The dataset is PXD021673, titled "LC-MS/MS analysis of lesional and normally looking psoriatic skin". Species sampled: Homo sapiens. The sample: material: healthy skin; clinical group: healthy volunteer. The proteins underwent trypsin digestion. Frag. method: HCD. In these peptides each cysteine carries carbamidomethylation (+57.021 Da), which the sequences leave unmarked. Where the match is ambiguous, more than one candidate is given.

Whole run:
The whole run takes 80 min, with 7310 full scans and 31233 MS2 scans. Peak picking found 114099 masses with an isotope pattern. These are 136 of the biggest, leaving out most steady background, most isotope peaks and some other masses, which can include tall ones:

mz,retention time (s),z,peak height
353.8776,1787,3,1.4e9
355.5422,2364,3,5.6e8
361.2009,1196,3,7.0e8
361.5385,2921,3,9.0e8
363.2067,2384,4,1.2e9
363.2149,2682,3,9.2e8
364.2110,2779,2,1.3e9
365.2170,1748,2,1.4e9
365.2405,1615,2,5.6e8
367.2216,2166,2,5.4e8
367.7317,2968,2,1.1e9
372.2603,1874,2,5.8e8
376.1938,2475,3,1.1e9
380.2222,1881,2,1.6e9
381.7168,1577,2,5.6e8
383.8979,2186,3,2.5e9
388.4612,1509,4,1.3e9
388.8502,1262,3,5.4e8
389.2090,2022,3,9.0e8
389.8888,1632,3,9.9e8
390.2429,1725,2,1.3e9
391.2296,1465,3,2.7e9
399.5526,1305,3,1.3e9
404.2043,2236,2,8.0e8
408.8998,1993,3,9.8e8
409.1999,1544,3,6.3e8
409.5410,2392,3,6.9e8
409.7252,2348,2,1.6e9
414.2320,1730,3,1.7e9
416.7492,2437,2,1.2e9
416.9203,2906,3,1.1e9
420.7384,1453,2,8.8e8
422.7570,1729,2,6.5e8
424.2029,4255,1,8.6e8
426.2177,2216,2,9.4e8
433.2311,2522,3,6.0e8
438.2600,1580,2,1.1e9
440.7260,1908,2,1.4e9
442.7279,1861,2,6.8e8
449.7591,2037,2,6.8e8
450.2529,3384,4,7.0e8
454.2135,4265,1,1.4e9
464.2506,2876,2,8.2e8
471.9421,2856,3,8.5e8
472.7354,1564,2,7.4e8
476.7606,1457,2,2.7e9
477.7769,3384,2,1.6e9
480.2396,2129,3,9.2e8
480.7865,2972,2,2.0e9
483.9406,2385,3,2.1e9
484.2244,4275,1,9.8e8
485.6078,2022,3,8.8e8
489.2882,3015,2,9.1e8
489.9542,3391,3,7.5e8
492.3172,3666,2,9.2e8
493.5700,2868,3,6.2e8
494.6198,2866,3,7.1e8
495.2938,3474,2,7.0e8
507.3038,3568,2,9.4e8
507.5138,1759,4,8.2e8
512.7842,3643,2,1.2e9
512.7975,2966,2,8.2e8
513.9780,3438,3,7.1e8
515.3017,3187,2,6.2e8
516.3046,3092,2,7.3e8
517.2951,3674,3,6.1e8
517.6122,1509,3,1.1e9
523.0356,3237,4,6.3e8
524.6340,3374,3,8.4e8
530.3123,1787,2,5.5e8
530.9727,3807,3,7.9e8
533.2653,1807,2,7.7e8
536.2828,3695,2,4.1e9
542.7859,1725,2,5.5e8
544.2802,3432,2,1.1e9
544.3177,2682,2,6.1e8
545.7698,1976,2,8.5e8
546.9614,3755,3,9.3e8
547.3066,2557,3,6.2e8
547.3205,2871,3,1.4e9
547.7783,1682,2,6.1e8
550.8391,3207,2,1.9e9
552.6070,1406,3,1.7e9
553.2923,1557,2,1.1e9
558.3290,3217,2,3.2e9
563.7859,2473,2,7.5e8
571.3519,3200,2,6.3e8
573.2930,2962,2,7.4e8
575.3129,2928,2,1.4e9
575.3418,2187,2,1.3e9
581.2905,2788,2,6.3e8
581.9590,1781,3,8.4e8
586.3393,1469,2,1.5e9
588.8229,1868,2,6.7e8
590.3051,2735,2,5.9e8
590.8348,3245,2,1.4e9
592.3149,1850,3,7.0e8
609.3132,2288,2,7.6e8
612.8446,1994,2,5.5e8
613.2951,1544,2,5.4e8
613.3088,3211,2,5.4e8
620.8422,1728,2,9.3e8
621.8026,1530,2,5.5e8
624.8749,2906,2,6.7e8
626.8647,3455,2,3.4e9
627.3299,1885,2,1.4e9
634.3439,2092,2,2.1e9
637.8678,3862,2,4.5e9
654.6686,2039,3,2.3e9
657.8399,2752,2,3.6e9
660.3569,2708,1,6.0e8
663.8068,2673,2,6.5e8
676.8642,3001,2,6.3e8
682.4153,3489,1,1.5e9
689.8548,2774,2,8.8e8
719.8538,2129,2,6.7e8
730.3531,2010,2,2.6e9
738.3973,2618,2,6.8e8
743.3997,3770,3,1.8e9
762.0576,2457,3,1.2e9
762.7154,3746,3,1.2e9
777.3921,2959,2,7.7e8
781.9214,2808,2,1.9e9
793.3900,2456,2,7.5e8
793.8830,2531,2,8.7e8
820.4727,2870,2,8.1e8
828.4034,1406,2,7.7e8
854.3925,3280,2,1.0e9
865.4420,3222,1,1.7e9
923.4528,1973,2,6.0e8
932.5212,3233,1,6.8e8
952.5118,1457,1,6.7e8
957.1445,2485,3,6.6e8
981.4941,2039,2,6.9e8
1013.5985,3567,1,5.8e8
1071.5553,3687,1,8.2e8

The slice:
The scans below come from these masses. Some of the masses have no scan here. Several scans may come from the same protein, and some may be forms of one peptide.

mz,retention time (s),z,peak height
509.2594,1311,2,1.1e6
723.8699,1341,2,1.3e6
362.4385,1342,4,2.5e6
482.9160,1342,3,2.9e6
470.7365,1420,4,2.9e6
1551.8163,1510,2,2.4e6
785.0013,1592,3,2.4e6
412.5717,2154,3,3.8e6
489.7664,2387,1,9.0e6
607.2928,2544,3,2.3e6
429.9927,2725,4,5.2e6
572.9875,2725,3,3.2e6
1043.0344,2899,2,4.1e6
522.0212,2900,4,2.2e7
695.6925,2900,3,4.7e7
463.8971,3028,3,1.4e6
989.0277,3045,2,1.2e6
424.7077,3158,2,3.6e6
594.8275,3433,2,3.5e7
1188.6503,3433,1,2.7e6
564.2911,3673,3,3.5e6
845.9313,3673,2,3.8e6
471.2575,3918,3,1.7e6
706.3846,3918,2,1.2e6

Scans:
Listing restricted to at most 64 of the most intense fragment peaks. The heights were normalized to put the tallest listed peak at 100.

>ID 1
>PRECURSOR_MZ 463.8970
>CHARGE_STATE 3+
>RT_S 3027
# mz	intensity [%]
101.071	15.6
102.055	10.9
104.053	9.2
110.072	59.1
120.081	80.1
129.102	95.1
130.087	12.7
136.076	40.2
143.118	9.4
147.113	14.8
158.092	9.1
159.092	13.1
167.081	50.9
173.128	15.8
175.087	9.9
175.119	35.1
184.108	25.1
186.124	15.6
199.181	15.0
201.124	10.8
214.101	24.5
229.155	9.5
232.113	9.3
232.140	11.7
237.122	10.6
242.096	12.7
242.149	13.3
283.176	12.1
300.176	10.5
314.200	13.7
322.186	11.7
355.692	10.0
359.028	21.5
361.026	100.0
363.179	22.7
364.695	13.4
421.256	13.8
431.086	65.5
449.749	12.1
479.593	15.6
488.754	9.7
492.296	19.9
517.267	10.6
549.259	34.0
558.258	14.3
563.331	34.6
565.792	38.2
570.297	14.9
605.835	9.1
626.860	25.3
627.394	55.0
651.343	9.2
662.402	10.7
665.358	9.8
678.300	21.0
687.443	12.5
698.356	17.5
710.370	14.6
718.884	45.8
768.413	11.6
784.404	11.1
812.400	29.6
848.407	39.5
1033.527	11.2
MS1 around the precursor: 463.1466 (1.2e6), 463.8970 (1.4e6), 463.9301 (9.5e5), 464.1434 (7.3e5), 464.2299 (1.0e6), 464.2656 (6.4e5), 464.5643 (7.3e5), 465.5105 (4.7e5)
Peptide matches:
1. QMPGKGLEWMGR [near certain, 99%]
Ion assignments:
* 175.119 = y1+
* 232.140 = y2+
* 363.179 = y3+
* 549.259 = y4+
* 678.300 = y5+
* 848.407 = y7+
* 488.754 = y8++
* 1033.527 = y9+
* 517.267 = y9++
* 565.792 = y10++
* 158.092 = y1-NH3+
* 242.096 = b2-H2O+
* 101.071 = a1+
* 232.113 = a2+
* 283.176 = internal PGK
* 102.055 = immonium E
* 104.053 = immonium M
* 159.092 = immonium W

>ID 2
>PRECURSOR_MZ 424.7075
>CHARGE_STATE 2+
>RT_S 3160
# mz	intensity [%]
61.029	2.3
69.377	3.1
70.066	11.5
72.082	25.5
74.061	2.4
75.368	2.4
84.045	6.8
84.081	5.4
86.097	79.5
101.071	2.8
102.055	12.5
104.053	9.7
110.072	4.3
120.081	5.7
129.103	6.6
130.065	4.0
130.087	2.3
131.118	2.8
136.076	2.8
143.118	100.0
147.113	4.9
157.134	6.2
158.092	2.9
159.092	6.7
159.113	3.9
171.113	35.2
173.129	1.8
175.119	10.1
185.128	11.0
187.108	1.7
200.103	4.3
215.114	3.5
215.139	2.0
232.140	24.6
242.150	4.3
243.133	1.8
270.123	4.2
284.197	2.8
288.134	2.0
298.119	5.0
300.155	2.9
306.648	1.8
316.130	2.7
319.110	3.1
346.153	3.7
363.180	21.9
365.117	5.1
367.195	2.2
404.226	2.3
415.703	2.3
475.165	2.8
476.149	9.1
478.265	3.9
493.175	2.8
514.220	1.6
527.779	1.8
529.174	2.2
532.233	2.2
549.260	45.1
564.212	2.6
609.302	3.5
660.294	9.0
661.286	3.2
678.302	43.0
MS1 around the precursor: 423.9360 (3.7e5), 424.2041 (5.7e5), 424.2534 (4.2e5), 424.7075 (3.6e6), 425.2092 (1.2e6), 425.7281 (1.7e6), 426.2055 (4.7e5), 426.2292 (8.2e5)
Against scan 1, this peptide measures about 541.27 Da lighter. Recurring here: that scan's y1+, y2+, y3+, y4+ and y5+.
Peptide matches:
1. GLEWMGR [near certain, 99%]
Ion assignments:
* 175.119 = y1+
* 232.140 = y2+
* 363.180 = y3+
* 549.260 = y4+
* 678.302 = y5+
* 171.113 = b2+
* 300.155 = b3+
* 158.092 = y1-NH3+
* 215.114 = y2-NH3+
* 346.153 = y3-NH3+
* 532.233 = y4-NH3+
* 660.294 = y5-H2O+
* 143.118 = a2+
* 415.703 = precursor-H2O++
* 215.139 = internal LE-CO
* 243.133 = internal LE
* 288.134 = internal EW-CO
* 298.119 = internal EW-H2O
* 316.130 = internal EW
* 84.045 = immonium E-H2O
* 86.097 = immonium L/I
* 102.055 = immonium E
* 104.053 = immonium M
* 159.092 = immonium W

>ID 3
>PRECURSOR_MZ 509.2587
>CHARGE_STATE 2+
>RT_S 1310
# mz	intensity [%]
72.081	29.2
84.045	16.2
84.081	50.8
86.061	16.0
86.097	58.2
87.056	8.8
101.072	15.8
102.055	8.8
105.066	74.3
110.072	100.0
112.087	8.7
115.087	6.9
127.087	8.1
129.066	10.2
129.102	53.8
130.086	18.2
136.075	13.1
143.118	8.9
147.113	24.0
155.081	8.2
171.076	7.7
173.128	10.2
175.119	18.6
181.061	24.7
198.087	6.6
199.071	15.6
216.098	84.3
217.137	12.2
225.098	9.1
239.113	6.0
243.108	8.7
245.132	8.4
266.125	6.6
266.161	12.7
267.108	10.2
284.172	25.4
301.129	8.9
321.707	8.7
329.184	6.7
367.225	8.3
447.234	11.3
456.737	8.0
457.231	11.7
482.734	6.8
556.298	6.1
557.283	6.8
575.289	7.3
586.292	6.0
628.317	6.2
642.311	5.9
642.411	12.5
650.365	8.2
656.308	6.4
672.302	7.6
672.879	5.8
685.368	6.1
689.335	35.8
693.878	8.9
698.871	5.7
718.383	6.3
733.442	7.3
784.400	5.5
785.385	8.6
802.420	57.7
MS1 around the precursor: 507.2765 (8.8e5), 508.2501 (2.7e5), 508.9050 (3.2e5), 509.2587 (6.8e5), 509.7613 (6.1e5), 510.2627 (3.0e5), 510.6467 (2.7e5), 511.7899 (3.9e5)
Peptide matches:
1. SQLNQYHK [near certain, 99%]
Ion assignments:
* 147.113 = y1+
* 284.172 = y2+
* 447.234 = y3+
* 575.289 = y4+
* 689.335 = y5+
* 802.420 = y6+
* 216.098 = b2+
* 329.184 = b3+
* 129.102 = y1-H2O+
* 130.086 = y1-NH3+
* 266.161 = y2-H2O+
* 557.283 = y4-H2O+
* 457.231 = y7-NH3++
* 198.087 = b2-H2O+
* 199.071 = b2-NH3+
* 243.108 = internal NQ
* 301.129 = internal YH
* 84.045 = immonium Q-NH3
* 84.081 = immonium K-NH3
* 86.097 = immonium L/I
* 87.056 = immonium N
* 101.072 = immonium Q
* 110.072 = immonium H
* 136.075 = immonium Y

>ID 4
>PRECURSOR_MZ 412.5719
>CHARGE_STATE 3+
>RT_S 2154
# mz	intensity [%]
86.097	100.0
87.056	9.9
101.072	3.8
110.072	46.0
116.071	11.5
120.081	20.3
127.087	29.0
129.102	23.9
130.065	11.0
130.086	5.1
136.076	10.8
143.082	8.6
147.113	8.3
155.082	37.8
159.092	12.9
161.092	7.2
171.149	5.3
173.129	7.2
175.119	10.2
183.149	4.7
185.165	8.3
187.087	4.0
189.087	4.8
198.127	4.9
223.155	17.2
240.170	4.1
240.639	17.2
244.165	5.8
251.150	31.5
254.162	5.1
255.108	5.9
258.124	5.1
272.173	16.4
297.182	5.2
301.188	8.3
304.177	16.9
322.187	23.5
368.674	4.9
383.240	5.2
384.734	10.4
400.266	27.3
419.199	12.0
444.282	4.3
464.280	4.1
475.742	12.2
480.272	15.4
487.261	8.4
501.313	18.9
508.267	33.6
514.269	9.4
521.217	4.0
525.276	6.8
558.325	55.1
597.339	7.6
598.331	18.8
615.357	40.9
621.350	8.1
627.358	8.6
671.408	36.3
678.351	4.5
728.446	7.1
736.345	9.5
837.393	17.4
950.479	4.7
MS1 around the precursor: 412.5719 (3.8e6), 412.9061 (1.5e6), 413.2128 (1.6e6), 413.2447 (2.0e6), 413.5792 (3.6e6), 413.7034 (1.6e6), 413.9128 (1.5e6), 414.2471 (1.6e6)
Peptide matches:
1. HLAWINTPRK [near certain, 99%]
Ion assignments:
* 147.113 = y1+
* 400.266 = y3+
* 501.313 = y4+
* 615.357 = y5+
* 728.446 = y6+
* 251.150 = b2+
* 322.187 = b3+
* 508.267 = b4+
* 621.350 = b5+
* 129.102 = y1-H2O+
* 130.086 = y1-NH3+
* 383.240 = y3-NH3+
* 598.331 = y5-NH3+
* 304.177 = b3-H2O+
* 223.155 = a2+
* 480.272 = a4+
* 254.162 = internal PR
* 258.124 = internal AW
* 86.097 = immonium L/I
* 87.056 = immonium N
* 110.072 = immonium H
* 159.092 = immonium W

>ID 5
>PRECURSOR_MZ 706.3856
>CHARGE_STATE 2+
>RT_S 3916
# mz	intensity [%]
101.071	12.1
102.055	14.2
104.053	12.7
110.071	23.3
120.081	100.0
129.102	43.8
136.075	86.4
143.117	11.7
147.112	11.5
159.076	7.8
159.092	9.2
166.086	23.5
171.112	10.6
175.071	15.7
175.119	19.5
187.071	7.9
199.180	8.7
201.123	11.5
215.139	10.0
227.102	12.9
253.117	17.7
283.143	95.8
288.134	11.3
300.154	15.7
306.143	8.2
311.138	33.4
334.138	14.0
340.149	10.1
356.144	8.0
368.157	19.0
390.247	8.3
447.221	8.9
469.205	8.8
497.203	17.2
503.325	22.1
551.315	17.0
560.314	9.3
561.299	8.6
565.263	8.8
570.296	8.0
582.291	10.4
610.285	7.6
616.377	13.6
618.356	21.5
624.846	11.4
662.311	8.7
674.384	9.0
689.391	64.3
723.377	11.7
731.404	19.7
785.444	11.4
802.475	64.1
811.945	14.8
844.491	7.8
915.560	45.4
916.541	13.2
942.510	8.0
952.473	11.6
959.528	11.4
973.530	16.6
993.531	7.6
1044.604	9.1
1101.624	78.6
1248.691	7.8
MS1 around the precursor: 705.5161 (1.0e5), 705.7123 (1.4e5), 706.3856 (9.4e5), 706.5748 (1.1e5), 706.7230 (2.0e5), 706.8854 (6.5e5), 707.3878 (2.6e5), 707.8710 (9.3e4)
Peptide matches:
1. YFGELLADLSRK [near certain, 99%]
Ion assignments:
* 147.112 = y1+
* 390.247 = y3+
* 503.325 = y4+
* 618.356 = y5+
* 689.391 = y6+
* 802.475 = y7+
* 915.560 = y8+
* 1044.604 = y9+
* 1101.624 = y10+
* 551.315 = y10++
* 1248.691 = y11+
* 624.846 = y11++
* 311.138 = b2+
* 368.157 = b3+
* 497.203 = b4+
* 610.285 = b5+
* 129.102 = y1-H2O+
* 785.444 = y7-NH3+
* 283.143 = a2+
* 469.205 = a4+
* 582.291 = a5+
* 159.076 = internal GE-CO
* 187.071 = internal GE
* 201.123 = internal LS
* 300.154 = internal GEL
* 334.138 = internal FGE
* 447.221 = internal FGEL
* 102.055 = immonium E
* 120.081 = immonium F
* 136.075 = immonium Y

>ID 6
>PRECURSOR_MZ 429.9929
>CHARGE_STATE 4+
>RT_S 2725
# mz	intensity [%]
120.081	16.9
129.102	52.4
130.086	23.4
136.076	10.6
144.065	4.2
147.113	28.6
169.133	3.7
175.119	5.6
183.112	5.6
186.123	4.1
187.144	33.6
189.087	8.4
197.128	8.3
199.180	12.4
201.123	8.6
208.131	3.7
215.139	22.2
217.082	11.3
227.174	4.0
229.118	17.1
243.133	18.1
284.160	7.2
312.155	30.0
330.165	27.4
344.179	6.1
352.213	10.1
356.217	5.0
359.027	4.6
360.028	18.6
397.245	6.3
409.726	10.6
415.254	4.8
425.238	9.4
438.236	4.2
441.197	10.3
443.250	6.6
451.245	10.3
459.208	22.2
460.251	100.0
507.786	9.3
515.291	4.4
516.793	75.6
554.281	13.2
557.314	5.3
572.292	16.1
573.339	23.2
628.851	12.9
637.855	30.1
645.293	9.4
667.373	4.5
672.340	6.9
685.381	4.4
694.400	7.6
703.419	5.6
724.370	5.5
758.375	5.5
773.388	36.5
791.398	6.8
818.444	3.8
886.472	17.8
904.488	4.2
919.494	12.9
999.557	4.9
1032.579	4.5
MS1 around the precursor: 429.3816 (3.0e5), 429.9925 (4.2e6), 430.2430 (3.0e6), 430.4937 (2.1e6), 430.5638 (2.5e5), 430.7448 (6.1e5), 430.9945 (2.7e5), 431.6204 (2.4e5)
Peptide matches:
1. IDTIEIITDRQSGKK [near certain, 99%]
Ion assignments:
* 147.113 = y1+
* 183.112 = y5+++
* 703.419 = y6+
* 352.213 = y6++
* 818.444 = y7+
* 409.726 = y7++
* 919.494 = y8+
* 460.251 = y8++
* 1032.579 = y9+
* 516.793 = y9++
* 573.339 = y10++
* 637.855 = y11++
* 694.400 = y12++
* 229.118 = b2+
* 330.165 = b3+
* 443.250 = b4+
* 572.292 = b5+
* 685.381 = b6+
* 129.102 = y1-H2O+
* 130.086 = y1-NH3+
* 451.245 = y8-H2O++
* 507.786 = y9-H2O++
* 628.851 = y11-H2O++
* 312.155 = b3-H2O+
* 425.238 = b4-H2O+
* 554.281 = b5-H2O+
* 201.123 = a2+
* 415.254 = a4+
* 186.123 = internal GK
* 187.144 = internal TI-CO
* 189.087 = internal DT-CO
* 197.128 = internal TI-H2O
* 199.180 = internal II-CO
* 215.139 = internal TI
* 217.082 = internal DT
* 227.174 = internal II
* 243.133 = internal IE
* 344.179 = internal TIE
* 356.217 = internal IEI
* 459.208 = internal DTIE

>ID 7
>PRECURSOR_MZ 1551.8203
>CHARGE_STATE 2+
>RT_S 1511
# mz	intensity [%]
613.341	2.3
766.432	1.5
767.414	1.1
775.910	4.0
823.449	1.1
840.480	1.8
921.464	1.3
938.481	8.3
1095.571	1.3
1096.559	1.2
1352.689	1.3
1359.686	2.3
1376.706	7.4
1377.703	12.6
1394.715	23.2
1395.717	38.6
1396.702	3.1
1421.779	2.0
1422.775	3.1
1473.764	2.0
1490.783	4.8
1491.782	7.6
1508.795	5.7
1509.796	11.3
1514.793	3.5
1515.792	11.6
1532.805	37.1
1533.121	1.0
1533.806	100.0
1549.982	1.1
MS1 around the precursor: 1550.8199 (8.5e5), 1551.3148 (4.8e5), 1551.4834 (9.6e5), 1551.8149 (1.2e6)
Peptide matches: no confident match

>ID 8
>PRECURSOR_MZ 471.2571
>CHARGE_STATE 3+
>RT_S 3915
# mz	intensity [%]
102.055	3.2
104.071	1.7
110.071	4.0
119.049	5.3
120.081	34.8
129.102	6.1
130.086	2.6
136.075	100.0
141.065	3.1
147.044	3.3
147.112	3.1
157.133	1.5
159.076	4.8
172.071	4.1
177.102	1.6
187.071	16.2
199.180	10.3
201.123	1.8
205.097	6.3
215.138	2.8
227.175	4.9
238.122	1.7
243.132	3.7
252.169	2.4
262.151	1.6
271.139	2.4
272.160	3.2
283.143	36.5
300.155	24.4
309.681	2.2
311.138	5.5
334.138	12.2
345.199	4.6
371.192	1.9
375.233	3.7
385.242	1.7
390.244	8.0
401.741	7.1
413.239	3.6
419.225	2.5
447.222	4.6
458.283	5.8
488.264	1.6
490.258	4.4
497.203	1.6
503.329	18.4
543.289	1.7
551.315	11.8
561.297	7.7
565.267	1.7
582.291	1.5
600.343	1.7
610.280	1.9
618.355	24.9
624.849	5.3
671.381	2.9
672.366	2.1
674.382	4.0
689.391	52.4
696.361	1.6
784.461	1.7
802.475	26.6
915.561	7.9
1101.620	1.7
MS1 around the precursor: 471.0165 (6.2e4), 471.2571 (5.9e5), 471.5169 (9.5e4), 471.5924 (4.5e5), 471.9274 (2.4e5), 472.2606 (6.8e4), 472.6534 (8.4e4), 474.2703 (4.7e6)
The same neutral mass as scan 5, in a different charge state and at about the same time. The peaks in common include that scan's y4+, y5+, y6+, y7+, y8+, y10+, y10++ and y11++.
Peptide matches:
1. YFGELLADLSRK [near certain, 99%]
Ion assignments:
* 147.112 = y1+
* 390.244 = y3+
* 503.329 = y4+
* 252.169 = y4++
* 618.355 = y5+
* 309.681 = y5++
* 689.391 = y6+
* 345.199 = y6++
* 802.475 = y7+
* 401.741 = y7++
* 915.561 = y8+
* 458.283 = y8++
* 1101.620 = y10+
* 551.315 = y10++
* 624.849 = y11++
* 311.138 = b2+
* 497.203 = b4+
* 610.280 = b5+
* 129.102 = y1-H2O+
* 130.086 = y1-NH3+
* 600.343 = y5-H2O+
* 671.381 = y6-H2O+
* 672.366 = y6-NH3+
* 784.461 = y7-H2O+
* 283.143 = a2+
* 582.291 = a5+
* 159.076 = internal GE-CO
* 177.102 = internal FG-CO
* 187.071 = internal GE
* 199.180 = internal LL-CO
* 201.123 = internal LS
* 205.097 = internal FG
* 215.138 = internal EL-CO
* 227.175 = internal LL
* 243.132 = internal EL
* 300.155 = internal GEL
* 334.138 = internal FGE
* 413.239 = internal GELL
* 447.222 = internal FGEL
* 102.055 = immonium E
* 120.081 = immonium F
* 136.075 = immonium Y

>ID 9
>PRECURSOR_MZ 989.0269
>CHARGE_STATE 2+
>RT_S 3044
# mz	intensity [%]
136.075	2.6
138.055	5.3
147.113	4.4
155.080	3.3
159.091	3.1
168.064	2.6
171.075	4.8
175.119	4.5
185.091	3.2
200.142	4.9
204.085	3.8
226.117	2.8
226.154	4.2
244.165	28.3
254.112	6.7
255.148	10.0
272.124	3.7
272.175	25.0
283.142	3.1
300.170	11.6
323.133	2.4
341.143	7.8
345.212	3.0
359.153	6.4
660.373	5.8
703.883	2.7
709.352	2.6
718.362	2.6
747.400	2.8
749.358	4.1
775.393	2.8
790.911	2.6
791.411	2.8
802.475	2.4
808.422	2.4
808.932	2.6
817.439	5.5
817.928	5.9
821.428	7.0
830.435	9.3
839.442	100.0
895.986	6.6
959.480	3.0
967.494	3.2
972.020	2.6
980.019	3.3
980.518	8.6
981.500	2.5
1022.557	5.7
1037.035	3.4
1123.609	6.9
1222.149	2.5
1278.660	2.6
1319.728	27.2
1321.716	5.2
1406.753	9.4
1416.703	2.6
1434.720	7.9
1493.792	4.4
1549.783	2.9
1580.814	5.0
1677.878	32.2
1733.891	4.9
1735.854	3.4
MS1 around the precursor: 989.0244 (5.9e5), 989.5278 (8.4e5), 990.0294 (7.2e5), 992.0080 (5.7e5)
Peptide matches:
1. WLPSSSPVTGYRVTTTPK [near certain, 99%]
Ion assignments:
* 147.113 = y1+
* 244.165 = y2+
* 345.212 = y3+
* 802.475 = y7+
* 1022.557 = y9+
* 1123.609 = y10+
* 1319.728 = y12+
* 660.373 = y12++
* 1406.753 = y13+
* 703.883 = y13++
* 1493.792 = y14+
* 747.400 = y14++
* 1580.814 = y15+
* 790.911 = y15++
* 1677.878 = y16+
* 839.442 = y16++
* 895.986 = y17++
* 300.170 = b2+
* 1733.891 = b16+
* 226.154 = y2-H2O+
* 830.435 = y16-H2O++
* 272.175 = a2+
* 980.019 = precursor-H2O++
* 980.518 = precursor-NH3++
* 185.091 = internal PS
* 254.112 = internal PSS-H2O
* 272.124 = internal PSS
* 359.153 = internal PSSS
* 136.075 = immonium Y
* 159.091 = immonium W
* 791.411 = y15++ iso1

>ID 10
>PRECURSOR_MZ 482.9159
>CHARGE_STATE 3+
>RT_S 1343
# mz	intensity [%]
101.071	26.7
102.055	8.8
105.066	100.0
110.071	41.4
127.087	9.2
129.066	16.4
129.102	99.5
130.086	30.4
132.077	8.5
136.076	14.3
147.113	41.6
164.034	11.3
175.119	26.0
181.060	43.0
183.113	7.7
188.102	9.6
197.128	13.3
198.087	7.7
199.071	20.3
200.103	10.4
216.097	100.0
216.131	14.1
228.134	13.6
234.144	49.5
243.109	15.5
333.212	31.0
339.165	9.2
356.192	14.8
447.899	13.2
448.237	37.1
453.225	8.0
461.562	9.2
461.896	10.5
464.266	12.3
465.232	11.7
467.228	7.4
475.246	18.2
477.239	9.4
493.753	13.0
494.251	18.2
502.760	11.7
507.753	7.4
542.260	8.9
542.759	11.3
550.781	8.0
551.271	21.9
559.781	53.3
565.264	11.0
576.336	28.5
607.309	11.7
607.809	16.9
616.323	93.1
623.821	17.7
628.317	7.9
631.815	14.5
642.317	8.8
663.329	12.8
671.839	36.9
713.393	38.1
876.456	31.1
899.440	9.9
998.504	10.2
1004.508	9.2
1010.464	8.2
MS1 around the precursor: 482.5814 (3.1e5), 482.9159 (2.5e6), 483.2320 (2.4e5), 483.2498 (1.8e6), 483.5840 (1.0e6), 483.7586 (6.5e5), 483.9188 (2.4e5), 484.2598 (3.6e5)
Relative to scan 3, this peptide measures about 429.22 Da heavier. The peaks in common include scan 3's b2+ and y1+. Moved by the same mass: scan 3's y2+ to 713.393 (y6+ here), y3+ to 876.456 (y7+ here), y4+ to 1004.508 (y8+ here).
Peptide matches:
1. SQLNQYHKDVSK [near certain, 99%]
Ion assignments:
* 147.113 = y1+
* 234.144 = y2+
* 333.212 = y3+
* 448.237 = y4+
* 576.336 = y5+
* 713.393 = y6+
* 876.456 = y7+
* 1004.508 = y8+
* 502.760 = y8++
* 559.781 = y9++
* 616.323 = y10++
* 216.097 = b2+
* 129.102 = y1-H2O+
* 130.086 = y1-NH3+
* 216.131 = y2-H2O+
* 493.753 = y8-H2O++
* 494.251 = y8-NH3++
* 550.781 = y9-H2O++
* 551.271 = y9-NH3++
* 607.809 = y10-NH3++
* 671.839 = y11-NH3++
* 198.087 = b2-H2O+
* 199.071 = b2-NH3+
* 188.102 = a2+
* 477.239 = precursor-NH3+++
* 228.134 = internal LN
* 243.109 = internal NQ
* 356.192 = internal QLN
* 101.071 = immonium Q
* 110.071 = immonium H
* 136.076 = immonium Y

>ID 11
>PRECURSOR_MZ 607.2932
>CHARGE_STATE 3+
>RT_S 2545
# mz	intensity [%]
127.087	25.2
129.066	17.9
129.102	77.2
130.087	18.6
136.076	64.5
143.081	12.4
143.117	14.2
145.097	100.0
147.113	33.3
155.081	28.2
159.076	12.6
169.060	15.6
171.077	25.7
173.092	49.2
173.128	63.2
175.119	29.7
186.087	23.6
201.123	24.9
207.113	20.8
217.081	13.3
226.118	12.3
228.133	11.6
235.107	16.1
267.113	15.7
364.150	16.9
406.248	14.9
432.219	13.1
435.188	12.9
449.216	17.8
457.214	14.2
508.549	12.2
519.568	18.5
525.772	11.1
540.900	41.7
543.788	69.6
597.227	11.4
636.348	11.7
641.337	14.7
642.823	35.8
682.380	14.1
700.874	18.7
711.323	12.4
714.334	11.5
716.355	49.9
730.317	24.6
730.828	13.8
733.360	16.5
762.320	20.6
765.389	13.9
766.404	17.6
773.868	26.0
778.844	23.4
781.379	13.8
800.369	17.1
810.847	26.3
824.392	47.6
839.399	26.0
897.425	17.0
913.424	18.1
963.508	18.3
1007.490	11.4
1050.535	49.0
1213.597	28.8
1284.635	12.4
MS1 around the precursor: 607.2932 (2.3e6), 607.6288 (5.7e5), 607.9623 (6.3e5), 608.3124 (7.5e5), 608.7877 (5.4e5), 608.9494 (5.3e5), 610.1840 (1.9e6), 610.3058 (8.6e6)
Peptide matches:
1. TATDFAYSSTVRQNMK [near certain, 99%]
Ion assignments:
* 147.113 = y1+
* 963.508 = y8+
* 1050.535 = y9+
* 525.772 = y9++
* 1213.597 = y10+
* 1284.635 = y11+
* 642.823 = y11++
* 716.355 = y12++
* 773.868 = y13++
* 824.392 = y14++
* 173.092 = b2+
* 129.102 = y1-H2O+
* 130.087 = y1-NH3+
* 155.081 = b2-H2O+
* 145.097 = a2+
* 364.150 = internal TDF
* 435.188 = internal ATDF
* 136.076 = immonium Y

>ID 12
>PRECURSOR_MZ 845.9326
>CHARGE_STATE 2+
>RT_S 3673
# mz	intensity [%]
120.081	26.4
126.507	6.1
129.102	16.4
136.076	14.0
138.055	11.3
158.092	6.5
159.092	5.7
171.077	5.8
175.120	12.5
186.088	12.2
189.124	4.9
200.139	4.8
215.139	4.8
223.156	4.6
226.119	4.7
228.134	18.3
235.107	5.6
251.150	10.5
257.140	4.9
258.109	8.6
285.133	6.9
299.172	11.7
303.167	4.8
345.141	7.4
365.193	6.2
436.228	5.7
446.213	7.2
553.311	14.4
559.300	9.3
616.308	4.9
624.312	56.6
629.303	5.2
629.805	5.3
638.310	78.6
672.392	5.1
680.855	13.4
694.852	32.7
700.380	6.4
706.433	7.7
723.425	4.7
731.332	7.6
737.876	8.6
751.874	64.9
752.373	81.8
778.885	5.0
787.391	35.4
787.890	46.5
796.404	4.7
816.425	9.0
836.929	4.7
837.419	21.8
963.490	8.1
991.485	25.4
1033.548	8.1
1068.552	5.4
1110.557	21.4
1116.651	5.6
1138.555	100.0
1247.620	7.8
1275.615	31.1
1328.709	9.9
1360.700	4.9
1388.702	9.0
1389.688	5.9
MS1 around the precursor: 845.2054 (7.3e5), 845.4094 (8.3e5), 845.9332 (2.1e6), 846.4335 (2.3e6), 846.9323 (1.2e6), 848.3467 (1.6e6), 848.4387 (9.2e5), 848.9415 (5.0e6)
Peptide matches:
1. SSTSPDRIFFHLNAV [near certain, 99%]
Ion assignments:
* 189.124 = y2+
* 303.167 = y3+
* 553.311 = y5+
* 700.380 = y6+
* 1328.709 = y11+
* 731.332 = b7+
* 991.485 = b9+
* 1138.555 = b10+
* 1275.615 = b11+
* 638.310 = b11++
* 1388.702 = b12+
* 694.852 = b12++
* 751.874 = b13++
* 787.391 = b14++
* 258.109 = b3-H2O+
* 345.141 = b4-H2O+
* 629.303 = b11-H2O++
* 778.885 = b14-NH3++
* 963.490 = a9+
* 1110.557 = a10+
* 1247.620 = a11+
* 1360.700 = a12+
* 836.929 = precursor-H2O++
* 837.419 = precursor-NH3++
* 158.092 = internal NA-CO
* 186.088 = internal NA
* 200.139 = internal LN-CO
* 223.156 = internal HL-CO
* 228.134 = internal LN
* 251.150 = internal HL
* 257.140 = internal FH-CO
* 285.133 = internal FH
* 299.172 = internal LNA
* 365.193 = internal HLN
* 436.228 = internal HLNA
* 120.081 = immonium F
* 629.805 = b11-H2O++ iso1
* 752.373 = b13++ iso1
* 787.890 = b14++ iso1

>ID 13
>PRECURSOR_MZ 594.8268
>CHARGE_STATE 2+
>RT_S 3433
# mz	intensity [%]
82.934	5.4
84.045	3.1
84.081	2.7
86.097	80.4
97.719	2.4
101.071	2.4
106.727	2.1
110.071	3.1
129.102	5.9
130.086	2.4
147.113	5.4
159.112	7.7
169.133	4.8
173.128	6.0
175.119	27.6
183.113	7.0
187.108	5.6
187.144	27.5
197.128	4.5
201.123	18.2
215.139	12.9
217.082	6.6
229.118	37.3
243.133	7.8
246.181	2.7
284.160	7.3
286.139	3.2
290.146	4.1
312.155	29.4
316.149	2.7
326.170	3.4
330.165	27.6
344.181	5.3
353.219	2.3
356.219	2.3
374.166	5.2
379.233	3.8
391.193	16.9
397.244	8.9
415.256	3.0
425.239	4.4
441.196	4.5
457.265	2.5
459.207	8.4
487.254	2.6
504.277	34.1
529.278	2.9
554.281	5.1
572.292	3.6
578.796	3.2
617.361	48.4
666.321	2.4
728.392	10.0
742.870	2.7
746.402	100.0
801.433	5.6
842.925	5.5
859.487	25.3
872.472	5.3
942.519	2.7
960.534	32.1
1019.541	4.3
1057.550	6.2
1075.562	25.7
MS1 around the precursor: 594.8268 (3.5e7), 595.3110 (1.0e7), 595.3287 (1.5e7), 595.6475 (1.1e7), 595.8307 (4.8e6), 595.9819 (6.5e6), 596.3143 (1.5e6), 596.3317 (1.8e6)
Compared with scan 6, the neutral mass is about 528.30 Da lighter. Recurring here: that scan's b2+, b3+ and b5+. Moved by the same mass: scan 6's y6+ to 175.119 (y1+ here), y7+ to 290.146 (y2+ here), y8+ to 391.193 (y3+ here), y9+ to 504.277 (y4+ here).
Peptide matches:
1. IDTIEIITDR [near certain, 99%]
Ion assignments:
* 175.119 = y1+
* 290.146 = y2+
* 391.193 = y3+
* 504.277 = y4+
* 617.361 = y5+
* 746.402 = y6+
* 859.487 = y7+
* 960.534 = y8+
* 1075.562 = y9+
* 229.118 = b2+
* 330.165 = b3+
* 572.292 = b5+
* 374.166 = y3-NH3+
* 487.254 = y4-NH3+
* 728.392 = y6-H2O+
* 942.519 = y8-H2O+
* 1057.550 = y9-H2O+
* 529.278 = y9-H2O++
* 312.155 = b3-H2O+
* 425.239 = b4-H2O+
* 554.281 = b5-H2O+
* 201.123 = a2+
* 187.144 = internal TI-CO
* 197.128 = internal TI-H2O
* 215.139 = internal TI
* 217.082 = internal DT
* 243.133 = internal IE
* 326.170 = internal TIE-H2O
* 344.181 = internal TIE
* 356.219 = internal IEI
* 457.265 = internal TIEI
* 459.207 = internal DTIE
* 84.045 = immonium E-H2O
* 86.097 = immonium L/I

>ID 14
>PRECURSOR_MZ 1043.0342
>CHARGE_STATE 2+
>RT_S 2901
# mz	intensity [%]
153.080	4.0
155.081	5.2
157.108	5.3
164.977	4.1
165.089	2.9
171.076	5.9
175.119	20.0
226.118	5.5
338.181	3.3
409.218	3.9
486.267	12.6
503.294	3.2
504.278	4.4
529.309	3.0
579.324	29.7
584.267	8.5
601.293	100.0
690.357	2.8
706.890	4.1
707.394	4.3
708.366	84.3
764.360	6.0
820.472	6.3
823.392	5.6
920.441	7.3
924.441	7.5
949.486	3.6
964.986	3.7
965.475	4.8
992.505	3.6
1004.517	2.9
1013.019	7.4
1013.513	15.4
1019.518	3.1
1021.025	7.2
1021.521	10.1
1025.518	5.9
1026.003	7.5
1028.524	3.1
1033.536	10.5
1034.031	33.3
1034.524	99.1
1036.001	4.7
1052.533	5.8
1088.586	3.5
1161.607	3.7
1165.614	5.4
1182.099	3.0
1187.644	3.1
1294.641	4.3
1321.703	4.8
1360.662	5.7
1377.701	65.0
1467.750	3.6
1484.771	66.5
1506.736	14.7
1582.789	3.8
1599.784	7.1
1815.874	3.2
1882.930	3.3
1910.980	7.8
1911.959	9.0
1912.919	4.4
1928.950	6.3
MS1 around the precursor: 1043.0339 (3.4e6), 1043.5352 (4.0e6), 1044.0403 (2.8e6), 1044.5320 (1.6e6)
Peptide matches:
1. RLSEDYGVLKTDEGIAYR [near certain, 99%]
Ion assignments:
* 175.119 = y1+
* 338.181 = y2+
* 409.218 = y3+
* 579.324 = y5+
* 708.366 = y6+
* 823.392 = y7+
* 924.441 = y8+
* 1052.533 = y9+
* 1165.614 = y10+
* 1321.703 = y12+
* 1484.771 = y13+
* 1599.784 = y14+
* 1815.874 = y16+
* 1928.950 = y17+
* 964.986 = y17++
* 486.267 = b4+
* 601.293 = b5+
* 764.360 = b6+
* 920.441 = b8+
* 1033.536 = b9+
* 1161.607 = b10+
* 1377.701 = b12+
* 1506.736 = b13+
* 157.108 = y1-H2O+
* 690.357 = y6-H2O+
* 1467.750 = y13-NH3+
* 1582.789 = y14-NH3+
* 1911.959 = y17-NH3+
* 584.267 = b5-NH3+
* 1360.662 = b12-NH3+
* 1034.031 = precursor-H2O++
* 1034.524 = precursor-NH3++

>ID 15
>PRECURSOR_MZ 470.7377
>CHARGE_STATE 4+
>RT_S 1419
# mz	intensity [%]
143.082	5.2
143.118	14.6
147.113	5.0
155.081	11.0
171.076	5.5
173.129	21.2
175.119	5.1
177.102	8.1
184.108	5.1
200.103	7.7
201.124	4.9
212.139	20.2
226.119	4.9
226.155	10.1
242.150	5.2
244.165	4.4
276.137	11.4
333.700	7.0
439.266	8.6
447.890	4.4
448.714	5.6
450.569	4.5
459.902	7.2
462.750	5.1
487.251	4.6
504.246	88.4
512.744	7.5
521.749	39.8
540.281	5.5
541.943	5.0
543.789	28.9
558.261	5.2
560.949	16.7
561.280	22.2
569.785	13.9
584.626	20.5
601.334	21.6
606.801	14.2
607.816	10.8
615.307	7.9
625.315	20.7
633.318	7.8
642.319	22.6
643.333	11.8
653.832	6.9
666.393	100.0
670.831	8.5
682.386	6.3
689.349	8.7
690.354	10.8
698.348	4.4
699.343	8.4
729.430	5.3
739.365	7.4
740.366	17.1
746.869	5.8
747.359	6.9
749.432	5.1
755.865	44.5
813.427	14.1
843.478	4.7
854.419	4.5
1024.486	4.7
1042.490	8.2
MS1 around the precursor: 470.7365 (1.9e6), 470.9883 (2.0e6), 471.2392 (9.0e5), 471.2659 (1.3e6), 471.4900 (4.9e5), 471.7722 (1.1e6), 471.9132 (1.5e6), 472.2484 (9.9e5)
Peptide matches: no reliable match

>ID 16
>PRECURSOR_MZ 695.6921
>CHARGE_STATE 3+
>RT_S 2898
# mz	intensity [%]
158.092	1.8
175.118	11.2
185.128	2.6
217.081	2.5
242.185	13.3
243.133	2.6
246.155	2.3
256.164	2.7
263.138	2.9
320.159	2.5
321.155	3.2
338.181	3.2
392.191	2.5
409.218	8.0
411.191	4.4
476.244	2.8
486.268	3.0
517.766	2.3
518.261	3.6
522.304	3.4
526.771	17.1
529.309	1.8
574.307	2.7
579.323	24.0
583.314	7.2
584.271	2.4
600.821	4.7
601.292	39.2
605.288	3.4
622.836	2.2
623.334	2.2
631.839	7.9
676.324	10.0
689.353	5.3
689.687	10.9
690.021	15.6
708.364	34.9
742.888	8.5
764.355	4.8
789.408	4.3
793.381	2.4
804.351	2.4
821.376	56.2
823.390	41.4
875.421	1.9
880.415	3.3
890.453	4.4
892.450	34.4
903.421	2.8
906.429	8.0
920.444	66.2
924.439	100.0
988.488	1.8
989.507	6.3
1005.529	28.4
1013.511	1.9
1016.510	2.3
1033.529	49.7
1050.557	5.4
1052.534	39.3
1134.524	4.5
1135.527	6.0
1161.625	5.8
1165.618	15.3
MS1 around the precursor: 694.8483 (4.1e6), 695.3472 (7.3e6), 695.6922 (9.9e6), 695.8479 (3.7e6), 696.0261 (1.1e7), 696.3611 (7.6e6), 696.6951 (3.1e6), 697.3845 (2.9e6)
The same neutral mass as scan 14, at another charge and at about the same time. The peaks in common include scan 14's y2+, y3+, y5+, y6+, y7+, y8+, y9+ and y10+.
Peptide matches:
1. RLSEDYGVLKTDEGIAYR [near certain, 99%]
Ion assignments:
* 175.118 = y1+
* 338.181 = y2+
* 409.218 = y3+
* 522.304 = y4+
* 579.323 = y5+
* 708.364 = y6+
* 823.390 = y7+
* 924.439 = y8+
* 1052.534 = y9+
* 526.771 = y9++
* 1165.618 = y10+
* 583.314 = y10++
* 742.888 = y13++
* 486.268 = b4+
* 601.292 = b5+
* 764.355 = b6+
* 821.376 = b7+
* 411.191 = b7++
* 920.444 = b8+
* 1033.529 = b9+
* 1161.625 = b10+
* 631.839 = b11++
* 689.353 = b12++
* 158.092 = y1-NH3+
* 321.155 = y2-NH3+
* 392.191 = y3-NH3+
* 906.429 = y8-H2O+
* 517.766 = y9-H2O++
* 518.261 = y9-NH3++
* 574.307 = y10-H2O++
* 584.271 = b5-NH3+
* 804.351 = b7-NH3+
* 903.421 = b8-NH3+
* 1016.510 = b9-NH3+
* 622.836 = b11-H2O++
* 793.381 = a7+
* 892.450 = a8+
* 1005.529 = a9+
* 689.687 = precursor-H2O+++
* 690.021 = precursor-NH3+++
* 185.128 = internal IA
* 217.081 = internal SE
* 242.185 = internal LK
* 320.159 = internal YGV
* 623.334 = b11-H2O++ iso1

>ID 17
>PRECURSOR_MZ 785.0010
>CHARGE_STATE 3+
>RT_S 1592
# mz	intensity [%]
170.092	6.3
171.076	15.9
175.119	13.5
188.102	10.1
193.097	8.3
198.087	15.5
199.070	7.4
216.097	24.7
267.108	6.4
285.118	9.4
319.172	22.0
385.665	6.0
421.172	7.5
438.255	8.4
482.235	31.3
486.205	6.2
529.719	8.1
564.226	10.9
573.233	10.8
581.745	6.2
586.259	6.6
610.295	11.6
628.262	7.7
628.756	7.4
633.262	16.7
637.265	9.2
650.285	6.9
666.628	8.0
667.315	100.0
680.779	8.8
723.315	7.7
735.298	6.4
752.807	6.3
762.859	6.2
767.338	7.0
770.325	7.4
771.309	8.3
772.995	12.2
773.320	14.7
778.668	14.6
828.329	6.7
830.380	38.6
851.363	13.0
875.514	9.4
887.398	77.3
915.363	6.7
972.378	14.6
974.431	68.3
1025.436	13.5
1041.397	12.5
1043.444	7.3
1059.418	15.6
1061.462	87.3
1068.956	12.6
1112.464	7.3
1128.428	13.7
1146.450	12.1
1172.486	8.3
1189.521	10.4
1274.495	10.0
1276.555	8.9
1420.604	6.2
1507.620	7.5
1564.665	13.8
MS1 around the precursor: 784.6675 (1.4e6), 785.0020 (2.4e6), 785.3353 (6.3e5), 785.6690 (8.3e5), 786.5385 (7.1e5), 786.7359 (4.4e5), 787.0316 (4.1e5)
Peptide matches: unidentified

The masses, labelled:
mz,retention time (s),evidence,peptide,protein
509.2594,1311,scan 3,SQLNQYHK,POF1B
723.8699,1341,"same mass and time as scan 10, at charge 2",SQLNQYHKDVSK,POF1B
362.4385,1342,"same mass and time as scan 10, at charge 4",SQLNQYHKDVSK,POF1B
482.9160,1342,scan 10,SQLNQYHKDVSK,POF1B
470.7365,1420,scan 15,unknown,-
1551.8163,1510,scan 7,unknown,-
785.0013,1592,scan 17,unknown,-
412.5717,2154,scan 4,HLAWINTPRK,PRDX2 (or a close relative)
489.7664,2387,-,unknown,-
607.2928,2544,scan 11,TATDFAYSSTVRQNMK,C8B
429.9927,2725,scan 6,IDTIEIITDRQSGKK,HNRNPA2B1
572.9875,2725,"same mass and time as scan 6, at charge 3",IDTIEIITDRQSGKK,HNRNPA2B1
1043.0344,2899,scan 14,RLSEDYGVLKTDEGIAYR,PRDX2
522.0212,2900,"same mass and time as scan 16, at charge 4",RLSEDYGVLKTDEGIAYR,PRDX2
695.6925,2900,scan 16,RLSEDYGVLKTDEGIAYR,PRDX2
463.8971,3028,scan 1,QMPGKGLEWMGR,IGHV5-10-1
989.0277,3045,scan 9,WLPSSSPVTGYRVTTTPK,FN1
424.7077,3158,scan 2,GLEWMGR,IGHV5-10-1
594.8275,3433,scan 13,IDTIEIITDR,HNRNPA2B1
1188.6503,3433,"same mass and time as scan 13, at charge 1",IDTIEIITDR,HNRNPA2B1
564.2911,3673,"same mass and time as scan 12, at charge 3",SSTSPDRIFFHLNAV,A1BG
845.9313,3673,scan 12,SSTSPDRIFFHLNAV,A1BG
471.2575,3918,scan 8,YFGELLADLSRK,POF1B
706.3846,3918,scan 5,YFGELLADLSRK,POF1B

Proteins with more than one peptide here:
- Scans 1 and 2: 2 peptides of Immunoglobulin heavy variable 5-10-1 (IGHV5-10-1, A0A0J9YXX1). These scans cover residues 58-69 of its 117 residues.
- Scans 3, 5, 8 and 10: 3 peptides of Protein POF1B (POF1B, Q8WVV4). These scans cover residues 256-267 and 480-491 of its 589 residues.
- Scans 4, 14 and 16: 2 peptides of Peroxiredoxin-2 (PRDX2, P32119). These scans cover residues 83-92 and 110-127 of its 198 residues. 1 of the peptides could also come from a close relative.
- Scans 6 and 13: 2 peptides of Heterogeneous nuclear ribonucleoproteins A2/B1 (HNRNPA2B1, P22626). These scans cover residues 138-152 of its 353 residues.